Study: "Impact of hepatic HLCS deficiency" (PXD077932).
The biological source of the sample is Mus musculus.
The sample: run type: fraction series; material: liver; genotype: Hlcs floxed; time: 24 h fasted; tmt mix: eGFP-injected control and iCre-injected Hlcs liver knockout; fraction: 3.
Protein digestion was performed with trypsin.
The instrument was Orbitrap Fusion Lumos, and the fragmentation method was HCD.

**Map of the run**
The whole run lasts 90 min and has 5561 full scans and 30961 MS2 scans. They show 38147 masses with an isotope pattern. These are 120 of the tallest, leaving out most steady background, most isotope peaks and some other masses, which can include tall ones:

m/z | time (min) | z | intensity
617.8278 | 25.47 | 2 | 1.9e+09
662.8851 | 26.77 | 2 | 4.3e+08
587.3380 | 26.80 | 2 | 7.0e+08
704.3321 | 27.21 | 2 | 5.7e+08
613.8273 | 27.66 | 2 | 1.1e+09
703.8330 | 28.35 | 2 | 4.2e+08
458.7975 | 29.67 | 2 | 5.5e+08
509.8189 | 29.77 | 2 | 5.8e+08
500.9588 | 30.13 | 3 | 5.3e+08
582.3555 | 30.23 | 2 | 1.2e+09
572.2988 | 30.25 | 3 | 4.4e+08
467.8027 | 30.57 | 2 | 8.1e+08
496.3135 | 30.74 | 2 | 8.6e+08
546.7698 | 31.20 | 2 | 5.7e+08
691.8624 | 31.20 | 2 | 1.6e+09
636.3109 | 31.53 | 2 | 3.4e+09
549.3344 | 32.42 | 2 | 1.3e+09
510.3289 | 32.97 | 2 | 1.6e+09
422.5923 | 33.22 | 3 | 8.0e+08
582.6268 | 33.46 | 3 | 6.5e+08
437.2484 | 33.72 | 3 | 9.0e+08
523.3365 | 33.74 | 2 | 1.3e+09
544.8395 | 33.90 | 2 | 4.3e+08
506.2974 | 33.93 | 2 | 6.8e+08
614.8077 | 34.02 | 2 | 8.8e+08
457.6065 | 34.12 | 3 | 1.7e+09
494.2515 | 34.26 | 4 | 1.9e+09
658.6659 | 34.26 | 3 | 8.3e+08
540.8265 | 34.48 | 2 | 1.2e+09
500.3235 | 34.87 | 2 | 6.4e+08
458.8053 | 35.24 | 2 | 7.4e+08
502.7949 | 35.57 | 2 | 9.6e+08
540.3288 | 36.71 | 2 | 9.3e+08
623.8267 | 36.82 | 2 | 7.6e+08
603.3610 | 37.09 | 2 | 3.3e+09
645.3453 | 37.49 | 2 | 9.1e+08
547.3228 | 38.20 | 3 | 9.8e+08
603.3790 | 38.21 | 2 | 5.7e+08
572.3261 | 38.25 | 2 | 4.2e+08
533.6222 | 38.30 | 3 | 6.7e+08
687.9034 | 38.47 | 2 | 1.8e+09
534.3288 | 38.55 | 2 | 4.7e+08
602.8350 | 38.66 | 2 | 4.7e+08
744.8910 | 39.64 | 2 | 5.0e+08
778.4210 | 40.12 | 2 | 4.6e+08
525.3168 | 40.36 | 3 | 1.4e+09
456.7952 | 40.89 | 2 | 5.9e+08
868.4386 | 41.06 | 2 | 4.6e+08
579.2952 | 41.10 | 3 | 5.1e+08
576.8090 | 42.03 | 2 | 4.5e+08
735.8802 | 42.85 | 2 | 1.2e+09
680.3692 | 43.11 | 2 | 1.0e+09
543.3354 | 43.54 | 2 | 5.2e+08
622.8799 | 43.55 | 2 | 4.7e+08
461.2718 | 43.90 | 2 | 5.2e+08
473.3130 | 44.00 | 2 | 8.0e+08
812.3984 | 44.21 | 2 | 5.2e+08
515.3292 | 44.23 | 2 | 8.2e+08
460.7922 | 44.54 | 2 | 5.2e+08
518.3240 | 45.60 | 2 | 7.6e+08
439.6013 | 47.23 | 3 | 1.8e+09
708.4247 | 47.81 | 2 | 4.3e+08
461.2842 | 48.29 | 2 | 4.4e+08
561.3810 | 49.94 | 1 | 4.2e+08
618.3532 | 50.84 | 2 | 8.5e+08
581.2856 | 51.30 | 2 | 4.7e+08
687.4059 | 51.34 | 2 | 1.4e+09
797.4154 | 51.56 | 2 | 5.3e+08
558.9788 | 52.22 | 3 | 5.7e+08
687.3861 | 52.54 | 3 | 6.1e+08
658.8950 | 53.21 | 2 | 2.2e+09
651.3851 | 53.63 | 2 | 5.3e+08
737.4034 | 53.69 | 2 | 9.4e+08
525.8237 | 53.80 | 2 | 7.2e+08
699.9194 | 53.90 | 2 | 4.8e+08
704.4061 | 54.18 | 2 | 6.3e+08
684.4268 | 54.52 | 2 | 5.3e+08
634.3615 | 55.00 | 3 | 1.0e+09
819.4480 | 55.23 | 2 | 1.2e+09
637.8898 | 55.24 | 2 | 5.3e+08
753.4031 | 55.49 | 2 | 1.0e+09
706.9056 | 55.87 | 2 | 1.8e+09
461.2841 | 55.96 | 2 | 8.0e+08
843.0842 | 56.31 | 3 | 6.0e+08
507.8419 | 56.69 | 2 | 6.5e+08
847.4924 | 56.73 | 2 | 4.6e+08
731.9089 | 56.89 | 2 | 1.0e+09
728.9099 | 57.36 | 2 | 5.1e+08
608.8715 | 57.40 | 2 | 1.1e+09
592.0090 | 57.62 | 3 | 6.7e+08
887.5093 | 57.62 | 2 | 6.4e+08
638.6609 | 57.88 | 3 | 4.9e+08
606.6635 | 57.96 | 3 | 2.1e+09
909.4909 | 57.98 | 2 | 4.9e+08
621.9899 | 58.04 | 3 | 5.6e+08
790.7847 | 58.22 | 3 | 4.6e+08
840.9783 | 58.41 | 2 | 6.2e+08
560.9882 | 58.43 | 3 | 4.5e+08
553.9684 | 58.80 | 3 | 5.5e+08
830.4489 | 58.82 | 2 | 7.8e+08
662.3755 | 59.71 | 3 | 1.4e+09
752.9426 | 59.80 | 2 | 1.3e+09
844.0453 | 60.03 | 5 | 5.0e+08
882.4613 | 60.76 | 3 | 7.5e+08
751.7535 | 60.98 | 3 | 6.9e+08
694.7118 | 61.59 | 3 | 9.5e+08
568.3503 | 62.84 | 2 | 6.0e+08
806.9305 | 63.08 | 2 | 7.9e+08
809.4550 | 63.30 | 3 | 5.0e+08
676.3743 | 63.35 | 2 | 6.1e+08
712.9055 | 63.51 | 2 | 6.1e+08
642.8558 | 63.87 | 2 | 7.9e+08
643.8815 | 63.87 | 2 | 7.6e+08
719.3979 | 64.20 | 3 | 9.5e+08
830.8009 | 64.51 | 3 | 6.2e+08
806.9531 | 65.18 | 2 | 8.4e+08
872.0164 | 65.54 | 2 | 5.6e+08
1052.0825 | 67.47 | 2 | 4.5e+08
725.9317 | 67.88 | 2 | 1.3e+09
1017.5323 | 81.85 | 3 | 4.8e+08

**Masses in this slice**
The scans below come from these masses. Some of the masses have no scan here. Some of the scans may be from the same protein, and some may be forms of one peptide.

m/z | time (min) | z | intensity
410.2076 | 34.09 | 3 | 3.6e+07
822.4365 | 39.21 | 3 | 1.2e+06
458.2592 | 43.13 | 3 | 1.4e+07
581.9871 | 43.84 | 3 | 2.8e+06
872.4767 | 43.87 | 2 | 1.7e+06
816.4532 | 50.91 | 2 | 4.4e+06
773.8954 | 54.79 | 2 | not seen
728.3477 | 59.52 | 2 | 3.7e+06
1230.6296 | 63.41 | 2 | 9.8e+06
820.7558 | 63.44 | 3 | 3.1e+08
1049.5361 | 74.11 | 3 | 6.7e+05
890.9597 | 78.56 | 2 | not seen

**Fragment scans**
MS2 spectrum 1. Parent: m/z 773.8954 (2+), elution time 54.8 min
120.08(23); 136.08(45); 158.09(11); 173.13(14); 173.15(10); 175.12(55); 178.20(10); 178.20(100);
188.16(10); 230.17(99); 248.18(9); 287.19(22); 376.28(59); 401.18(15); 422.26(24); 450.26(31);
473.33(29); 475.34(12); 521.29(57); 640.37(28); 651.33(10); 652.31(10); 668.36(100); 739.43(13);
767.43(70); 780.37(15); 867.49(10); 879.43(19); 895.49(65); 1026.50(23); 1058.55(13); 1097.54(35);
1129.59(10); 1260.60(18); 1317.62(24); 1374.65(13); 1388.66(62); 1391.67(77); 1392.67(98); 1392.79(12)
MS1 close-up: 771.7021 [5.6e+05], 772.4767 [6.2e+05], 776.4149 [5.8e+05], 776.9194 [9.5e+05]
Assignment: (tmt)-GYAFVQYANER, probability 99%
Assigned peaks:
120.08(23) <immonium F>; 136.08(45) <immonium Y>; 158.09(11) <y1-NH3>; 173.13(14) <unassigned>; 173.15(10) <unassigned>; 175.12(55) <y1>; 178.20(10) <unassigned>; 178.20(100) <unassigned>;
188.16(10) <unassigned>; 230.17(99) <intact tag>; 248.18(9) <unassigned>; 287.19(22) <b1>; 376.28(59) <unassigned>; 401.18(15) <y3-NH3>; 422.26(24) <a2>; 450.26(31) <b2>;
473.33(29) <unassigned>; 475.34(12) <unassigned>; 521.29(57) <b3>; 640.37(28) <a4>; 651.33(10) <unassigned>; 652.31(10) <y5>; 668.36(100) <b4>; 739.43(13) <a5>;
767.43(70) <b5>; 780.37(15) <y6>; 867.49(10) <a6>; 879.43(19) <y7>; 895.49(65) <b6>; 1026.50(23) <y8>; 1058.55(13) <b7>; 1097.54(35) <y9>;
1129.59(10) <b8>; 1260.60(18) <y10>; 1317.62(24) <unassigned>; 1374.65(13) <unassigned>; 1388.66(62) <unassigned>; 1391.67(77) <unassigned>; 1392.67(98) <unassigned>; 1392.79(12) <unassigned>

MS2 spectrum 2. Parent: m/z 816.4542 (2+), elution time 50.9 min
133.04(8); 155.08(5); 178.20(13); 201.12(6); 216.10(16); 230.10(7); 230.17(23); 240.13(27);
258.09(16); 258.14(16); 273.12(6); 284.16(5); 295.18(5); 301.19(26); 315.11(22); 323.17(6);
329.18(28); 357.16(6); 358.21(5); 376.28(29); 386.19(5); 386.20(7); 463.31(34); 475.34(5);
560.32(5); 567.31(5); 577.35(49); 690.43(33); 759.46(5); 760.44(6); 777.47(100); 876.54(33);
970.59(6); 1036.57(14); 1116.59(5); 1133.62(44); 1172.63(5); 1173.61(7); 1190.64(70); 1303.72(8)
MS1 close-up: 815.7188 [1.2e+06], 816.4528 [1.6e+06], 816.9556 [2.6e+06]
Assignment: ISGAIGPC(cam)VSLNSK(tmt), probability 99%
Assigned peaks:
133.04(8) <immonium C(cam)>; 155.08(5) <internal GP>; 178.20(13) <unassigned>; 201.12(6) <b2>; 216.10(16) <internal SGA>; 230.10(7) <internal PC(cam)-CO>; 230.17(23) <intact tag>; 240.13(27) <b3-H2O>;
258.09(16) <internal PC(cam)>; 258.14(16) <b3>; 273.12(6) <unassigned>; 284.16(5) <unassigned>; 295.18(5) <unassigned>; 301.19(26) <a4>; 315.11(22) <internal GPC(cam)>; 323.17(6) <unassigned>;
329.18(28) <b4>; 357.16(6) <internal PC(cam)V>; 358.21(5) <unassigned>; 376.28(29) <y1>; 386.19(5) <unassigned>; 386.20(7) <unassigned>; 463.31(34) <y2>; 475.34(5) <unassigned>;
560.32(5) <y3-NH3>; 567.31(5) <y8++>; 577.35(49) <y3>; 690.43(33) <y4>; 759.46(5) <y5-H2O>; 760.44(6) <y5-NH3>; 777.47(100) <y5>; 876.54(33) <y6>;
970.59(6) <unassigned>; 1036.57(14) <y7>; 1116.59(5) <y8-NH3>; 1133.62(44) <y8>; 1172.63(5) <y9-H2O>; 1173.61(7) <y9-NH3>; 1190.64(70) <y9>; 1303.72(8) <y10>

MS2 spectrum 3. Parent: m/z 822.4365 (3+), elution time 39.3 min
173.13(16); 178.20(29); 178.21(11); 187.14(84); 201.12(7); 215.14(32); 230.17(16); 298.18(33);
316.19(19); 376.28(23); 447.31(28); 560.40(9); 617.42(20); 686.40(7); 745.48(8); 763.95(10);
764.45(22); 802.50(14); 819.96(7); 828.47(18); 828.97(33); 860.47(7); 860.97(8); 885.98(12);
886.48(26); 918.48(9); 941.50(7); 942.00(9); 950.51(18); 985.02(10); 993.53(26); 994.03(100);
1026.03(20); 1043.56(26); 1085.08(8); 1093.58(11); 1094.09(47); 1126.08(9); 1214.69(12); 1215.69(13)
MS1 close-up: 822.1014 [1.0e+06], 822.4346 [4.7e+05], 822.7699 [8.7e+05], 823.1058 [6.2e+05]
Assignment: TITVRGTIEAC(cam)ANAEIEIM(ox)K(tmt), probability 45%
Assigned peaks:
173.13(16) <unassigned>; 178.20(29) <unassigned>; 178.21(11) <unassigned>; 187.14(84) <a2>; 201.12(7) <unassigned>; 215.14(32) <b2>; 230.17(16) <intact tag>; 298.18(33) <b3-H2O>;
316.19(19) <b3>; 376.28(23) <y1>; 447.31(28) <unassigned>; 560.40(9) <unassigned>; 617.42(20) <unassigned>; 686.40(7) <unassigned>; 745.48(8) <unassigned>; 763.95(10) <unassigned>;
764.45(22) <unassigned>; 802.50(14) <unassigned>; 819.96(7) <unassigned>; 828.47(18) <unassigned>; 828.97(33) <unassigned>; 860.47(7) <unassigned>; 860.97(8) <unassigned>; 885.98(12) <unassigned>;
886.48(26) <unassigned>; 918.48(9) <unassigned>; 941.50(7) <unassigned>; 942.00(9) <unassigned>; 950.51(18) <unassigned>; 985.02(10) <unassigned>; 993.53(26) <unassigned>; 994.03(100) <y16-CH4SO++>;
1026.03(20) <y16++>; 1043.56(26) <unassigned>; 1085.08(8) <unassigned>; 1093.58(11) <unassigned>; 1094.09(47) <y18-CH4SO++>; 1126.08(9) <y18++>; 1214.69(12) <unassigned>; 1215.69(13) <unassigned>

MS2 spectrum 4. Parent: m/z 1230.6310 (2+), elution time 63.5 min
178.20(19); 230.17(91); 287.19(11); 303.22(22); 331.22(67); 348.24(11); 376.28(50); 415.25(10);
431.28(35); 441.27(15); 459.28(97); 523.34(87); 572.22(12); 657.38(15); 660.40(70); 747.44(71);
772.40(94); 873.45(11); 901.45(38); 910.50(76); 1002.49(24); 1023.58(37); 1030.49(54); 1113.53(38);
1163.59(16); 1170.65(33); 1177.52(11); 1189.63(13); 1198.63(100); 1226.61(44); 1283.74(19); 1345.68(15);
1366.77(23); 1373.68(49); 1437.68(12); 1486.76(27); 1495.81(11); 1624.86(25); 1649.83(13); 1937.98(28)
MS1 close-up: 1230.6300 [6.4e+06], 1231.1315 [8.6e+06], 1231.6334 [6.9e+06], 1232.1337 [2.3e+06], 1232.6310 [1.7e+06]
Assignment: (tmt)-TQPTDEEM(ox)LFIYSHFK(tmt), probability 99%
Assigned peaks:
178.20(19) <unassigned>; 230.17(91) <intact tag>; 287.19(11) <unassigned>; 303.22(22) <a1>; 331.22(67) <b1>; 348.24(11) <unassigned>; 376.28(50) <y1>; 415.25(10) <unassigned>;
431.28(35) <a2>; 441.27(15) <b2-H2O>; 459.28(97) <b2>; 523.34(87) <y2>; 572.22(12) <internal PTDEE>; 657.38(15) <b4>; 660.40(70) <y3>; 747.44(71) <y4>;
772.40(94) <b5>; 873.45(11) <a6>; 901.45(38) <b6>; 910.50(76) <y5>; 1002.49(24) <a7>; 1023.58(37) <y6>; 1030.49(54) <b7>; 1113.53(38) <b8-CH4SO>;
1163.59(16) <unassigned>; 1170.65(33) <y7>; 1177.52(11) <b8>; 1189.63(13) <unassigned>; 1198.63(100) <precursor-CH4SO++>; 1226.61(44) <b9-CH4SO>; 1283.74(19) <y8>; 1345.68(15) <unassigned>;
1366.77(23) <y9-CH4SO>; 1373.68(49) <b10-CH4SO>; 1437.68(12) <b10>; 1486.76(27) <b11-CH4SO>; 1495.81(11) <y10-CH4SO>; 1624.86(25) <y11-CH4SO>; 1649.83(13) <b12-CH4SO>; 1937.98(28) <y14-CH4SO>

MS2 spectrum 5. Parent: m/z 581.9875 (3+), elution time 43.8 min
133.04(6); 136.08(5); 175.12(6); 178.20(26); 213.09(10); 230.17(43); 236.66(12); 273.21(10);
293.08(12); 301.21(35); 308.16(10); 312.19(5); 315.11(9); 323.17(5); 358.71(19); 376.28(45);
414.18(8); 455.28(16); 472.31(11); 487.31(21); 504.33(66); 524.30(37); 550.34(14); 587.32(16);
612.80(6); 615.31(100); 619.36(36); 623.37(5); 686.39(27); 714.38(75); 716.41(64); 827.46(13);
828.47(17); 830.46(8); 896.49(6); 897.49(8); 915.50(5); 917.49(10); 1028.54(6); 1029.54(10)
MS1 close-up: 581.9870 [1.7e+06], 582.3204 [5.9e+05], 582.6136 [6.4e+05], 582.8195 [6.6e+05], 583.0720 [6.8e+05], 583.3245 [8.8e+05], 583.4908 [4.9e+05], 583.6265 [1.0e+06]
Assignment: (tmt)-APGC(cam)VLSNPDQK(tmt), probability 99%
Assigned peaks:
133.04(6) <immonium C(cam)>; 136.08(5) <unassigned>; 175.12(6) <unassigned>; 178.20(26) <unassigned>; 213.09(10) <internal PD>; 230.17(43) <intact tag>; 236.66(12) <unassigned>; 273.21(10) <a1>;
293.08(12) <unassigned>; 301.21(35) <b1>; 308.16(10) <unassigned>; 312.19(5) <unassigned>; 315.11(9) <internal PGC(cam)>; 323.17(5) <unassigned>; 358.71(19) <y4++>; 376.28(45) <y1>;
414.18(8) <internal PGC(cam)V>; 455.28(16) <b3>; 472.31(11) <unassigned>; 487.31(21) <y2-NH3>; 504.33(66) <y2>; 524.30(37) <unassigned>; 550.34(14) <unassigned>; 587.32(16) <a4>;
612.80(6) <unassigned>; 615.31(100) <b4>; 619.36(36) <y3>; 623.37(5) <unassigned>; 686.39(27) <a5>; 714.38(75) <b5>; 716.41(64) <y4>; 827.46(13) <b6>;
828.47(17) <unassigned>; 830.46(8) <y5>; 896.49(6) <b7-H2O>; 897.49(8) <unassigned>; 915.50(5) <unassigned>; 917.49(10) <y6>; 1028.54(6) <b8>; 1029.54(10) <unassigned>

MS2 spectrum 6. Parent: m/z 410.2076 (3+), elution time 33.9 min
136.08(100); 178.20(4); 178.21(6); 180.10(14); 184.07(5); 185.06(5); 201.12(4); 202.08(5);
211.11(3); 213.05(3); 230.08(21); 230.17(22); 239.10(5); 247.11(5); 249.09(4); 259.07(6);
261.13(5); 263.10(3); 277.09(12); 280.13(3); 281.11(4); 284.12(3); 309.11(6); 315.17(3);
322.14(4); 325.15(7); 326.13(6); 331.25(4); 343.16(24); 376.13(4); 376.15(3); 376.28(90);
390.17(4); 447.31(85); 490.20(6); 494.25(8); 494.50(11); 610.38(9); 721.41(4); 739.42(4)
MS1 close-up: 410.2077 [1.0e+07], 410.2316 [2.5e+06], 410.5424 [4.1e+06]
Assignment: not identified

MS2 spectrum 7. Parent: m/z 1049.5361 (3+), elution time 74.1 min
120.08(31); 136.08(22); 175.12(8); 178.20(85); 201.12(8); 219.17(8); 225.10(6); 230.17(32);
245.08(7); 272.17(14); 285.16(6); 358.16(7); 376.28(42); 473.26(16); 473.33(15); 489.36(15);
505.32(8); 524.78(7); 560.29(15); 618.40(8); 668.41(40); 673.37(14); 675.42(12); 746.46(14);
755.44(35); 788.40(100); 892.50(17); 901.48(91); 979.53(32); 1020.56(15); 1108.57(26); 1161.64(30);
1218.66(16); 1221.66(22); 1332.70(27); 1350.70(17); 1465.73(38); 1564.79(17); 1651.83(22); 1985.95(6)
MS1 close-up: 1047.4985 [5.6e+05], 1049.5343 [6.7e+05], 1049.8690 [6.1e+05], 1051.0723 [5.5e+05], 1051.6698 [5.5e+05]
Assignment: (tmt)-QDSIDLFLGNYSVDELESHSPLSVPR, probability 99%
Assigned peaks:
120.08(31) <immonium F>; 136.08(22) <immonium Y>; 175.12(8) <y1>; 178.20(85) <unassigned>; 201.12(8) <internal SI>; 219.17(8) <unassigned>; 225.10(6) <internal SH>; 230.17(32) <intact tag>;
245.08(7) <internal DE>; 272.17(14) <y2>; 285.16(6) <internal LGN>; 358.16(7) <internal DEL>; 376.28(42) <unassigned>; 473.26(16) <b2>; 473.33(15) <unassigned>; 489.36(15) <unassigned>;
505.32(8) <unassigned>; 524.78(7) <unassigned>; 560.29(15) <b3>; 618.40(8) <unassigned>; 668.41(40) <y6>; 673.37(14) <b4>; 675.42(12) <unassigned>; 746.46(14) <unassigned>;
755.44(35) <y7>; 788.40(100) <b5>; 892.50(17) <y8>; 901.48(91) <b6>; 979.53(32) <y9>; 1020.56(15) <unassigned>; 1108.57(26) <y10>; 1161.64(30) <b8>;
1218.66(16) <b9>; 1221.66(22) <y11>; 1332.70(27) <b10>; 1350.70(17) <y12>; 1465.73(38) <y13>; 1564.79(17) <y14>; 1651.83(22) <y15>; 1985.95(6) <y18>

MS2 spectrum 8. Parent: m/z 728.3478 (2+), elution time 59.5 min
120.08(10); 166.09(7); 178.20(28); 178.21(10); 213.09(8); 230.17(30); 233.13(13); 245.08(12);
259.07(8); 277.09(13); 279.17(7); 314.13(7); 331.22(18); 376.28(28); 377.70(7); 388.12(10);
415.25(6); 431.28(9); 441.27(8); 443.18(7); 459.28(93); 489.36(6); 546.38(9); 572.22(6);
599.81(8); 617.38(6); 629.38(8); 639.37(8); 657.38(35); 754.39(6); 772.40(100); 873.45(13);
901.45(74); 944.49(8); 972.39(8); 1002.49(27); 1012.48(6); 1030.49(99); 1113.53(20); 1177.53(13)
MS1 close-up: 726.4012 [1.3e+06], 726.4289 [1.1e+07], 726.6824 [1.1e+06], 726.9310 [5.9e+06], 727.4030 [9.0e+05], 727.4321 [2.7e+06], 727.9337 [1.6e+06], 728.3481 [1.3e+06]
Against scan 4, the neutral mass is about 1004.57 Da lighter. Recurring here: scan 4's b1, b2, b4, b5, b6, b7 and b8. Shifted by that mass: scan 4's y7 to 166.09 (y1 here), y8 to 279.17 (y2 here).
Assignment: (tmt)-TQPTDEEM(ox)LF, probability 99%
Assigned peaks:
120.08(10) <immonium F>; 166.09(7) <y1>; 178.20(28) <unassigned>; 178.21(10) <unassigned>; 213.09(8) <unassigned>; 230.17(30) <intact tag>; 233.13(13) <unassigned>; 245.08(12) <internal DE>;
259.07(8) <internal EM(ox)-H2O>; 277.09(13) <internal EM(ox)>; 279.17(7) <y2>; 314.13(7) <internal PTD>; 331.22(18) <b1>; 376.28(28) <unassigned>; 377.70(7) <unassigned>; 388.12(10) <unassigned>;
415.25(6) <unassigned>; 431.28(9) <a2>; 441.27(8) <b2-H2O>; 443.18(7) <internal PTDE>; 459.28(93) <b2>; 489.36(6) <unassigned>; 546.38(9) <unassigned>; 572.22(6) <internal PTDEE>;
599.81(8) <unassigned>; 617.38(6) <unassigned>; 629.38(8) <a4>; 639.37(8) <b4-H2O>; 657.38(35) <b4>; 754.39(6) <b5-H2O>; 772.40(100) <b5>; 873.45(13) <a6>;
901.45(74) <b6>; 944.49(8) <unassigned>; 972.39(8) <unassigned>; 1002.49(27) <a7>; 1012.48(6) <b7-H2O>; 1030.49(99) <b7>; 1113.53(20) <b8-CH4SO>; 1177.53(13) <b8>

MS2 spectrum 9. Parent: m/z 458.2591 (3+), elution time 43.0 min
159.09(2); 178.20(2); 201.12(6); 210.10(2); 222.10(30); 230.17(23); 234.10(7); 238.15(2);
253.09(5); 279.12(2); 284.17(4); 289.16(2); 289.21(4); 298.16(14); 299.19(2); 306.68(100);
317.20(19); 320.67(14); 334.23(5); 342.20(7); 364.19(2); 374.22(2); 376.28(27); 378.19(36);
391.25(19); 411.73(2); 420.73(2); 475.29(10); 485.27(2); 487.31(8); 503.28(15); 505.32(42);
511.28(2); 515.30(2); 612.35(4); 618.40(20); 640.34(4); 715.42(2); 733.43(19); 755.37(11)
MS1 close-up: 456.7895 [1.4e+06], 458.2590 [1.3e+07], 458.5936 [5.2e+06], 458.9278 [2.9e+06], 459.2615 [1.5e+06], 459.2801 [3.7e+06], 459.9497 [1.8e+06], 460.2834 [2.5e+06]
Assignment: (tmt)-SWHDIEK(tmt), probability 99%
Assigned peaks:
159.09(2) <immonium W>; 178.20(2) <unassigned>; 201.12(6) <unassigned>; 210.10(2) <unassigned>; 222.10(30) <unassigned>; 230.17(23) <intact tag>; 234.10(7) <unassigned>; 238.15(2) <unassigned>;
253.09(5) <internal HD>; 279.12(2) <unassigned>; 284.17(4) <unassigned>; 289.16(2) <unassigned>; 289.21(4) <a1>; 298.16(14) <unassigned>; 299.19(2) <unassigned>; 306.68(100) <unassigned>;
317.20(19) <b1>; 320.67(14) <b3++>; 334.23(5) <unassigned>; 342.20(7) <unassigned>; 364.19(2) <unassigned>; 374.22(2) <unassigned>; 376.28(27) <y1>; 378.19(36) <b4++>;
391.25(19) <unassigned>; 411.73(2) <unassigned>; 420.73(2) <unassigned>; 475.29(10) <a2>; 485.27(2) <b2-H2O>; 487.31(8) <y2-H2O>; 503.28(15) <b2>; 505.32(42) <y2>;
511.28(2) <unassigned>; 515.30(2) <unassigned>; 612.35(4) <a3>; 618.40(20) <y3>; 640.34(4) <b3>; 715.42(2) <y4-H2O>; 733.43(19) <y4>; 755.37(11) <b4>

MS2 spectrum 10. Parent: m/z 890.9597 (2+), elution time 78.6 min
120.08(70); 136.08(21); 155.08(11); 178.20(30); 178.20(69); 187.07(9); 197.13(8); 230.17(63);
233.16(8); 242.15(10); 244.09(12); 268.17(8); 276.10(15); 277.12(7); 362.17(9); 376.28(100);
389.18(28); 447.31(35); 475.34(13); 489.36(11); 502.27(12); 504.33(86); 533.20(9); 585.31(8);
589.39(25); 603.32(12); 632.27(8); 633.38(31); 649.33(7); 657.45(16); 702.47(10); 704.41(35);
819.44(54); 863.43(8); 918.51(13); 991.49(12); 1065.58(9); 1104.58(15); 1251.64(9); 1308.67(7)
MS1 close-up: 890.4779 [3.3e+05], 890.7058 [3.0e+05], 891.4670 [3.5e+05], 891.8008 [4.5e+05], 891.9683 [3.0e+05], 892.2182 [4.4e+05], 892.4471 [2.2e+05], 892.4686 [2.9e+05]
Assignment: no reliable match

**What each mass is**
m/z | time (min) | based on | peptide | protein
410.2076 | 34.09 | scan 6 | unknown | -
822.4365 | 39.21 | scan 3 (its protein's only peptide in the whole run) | TITVRGTIEAC(cam)ANAEIEIM(ox)K(tmt) (only a guess) | Igf2bp2, if the peptide is right (rests on one peptide)
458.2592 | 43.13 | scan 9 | (tmt)-SWHDIEK(tmt) | Sec23a (or a close relative)
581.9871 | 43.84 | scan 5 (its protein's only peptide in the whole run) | (tmt)-APGC(cam)VLSNPDQK(tmt) | Nfic (rests on one peptide)
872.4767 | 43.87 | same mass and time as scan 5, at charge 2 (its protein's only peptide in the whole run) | (tmt)-APGC(cam)VLSNPDQK(tmt) | Nfic (rests on one peptide)
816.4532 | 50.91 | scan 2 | ISGAIGPC(cam)VSLNSK(tmt) | Sec23a
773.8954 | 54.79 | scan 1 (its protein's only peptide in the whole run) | (tmt)-GYAFVQYANER | Raly (rests on one peptide)
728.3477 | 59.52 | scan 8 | (tmt)-TQPTDEEM(ox)LF | Dbi
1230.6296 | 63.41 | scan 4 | (tmt)-TQPTDEEM(ox)LFIYSHFK(tmt) | Dbi
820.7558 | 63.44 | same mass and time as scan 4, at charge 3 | (tmt)-TQPTDEEM(ox)LFIYSHFK(tmt) | Dbi
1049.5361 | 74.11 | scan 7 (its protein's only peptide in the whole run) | (tmt)-QDSIDLFLGNYSVDELESHSPLSVPR | Sacm1l (rests on one peptide)
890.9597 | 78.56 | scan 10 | unknown | -

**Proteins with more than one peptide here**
- Scans 2 and 9: 2 peptides of Protein transport protein Sec23A (Sec23a, Q01405). These scans cover residues 312-318 and 416-429 of its 765 residues. 1 of the peptides could also come from a close relative.
- Scans 4 and 8: 2 peptides of Acyl-CoA-binding protein (Dbi, P31786). These scans cover residues 18-33 of its 87 residues.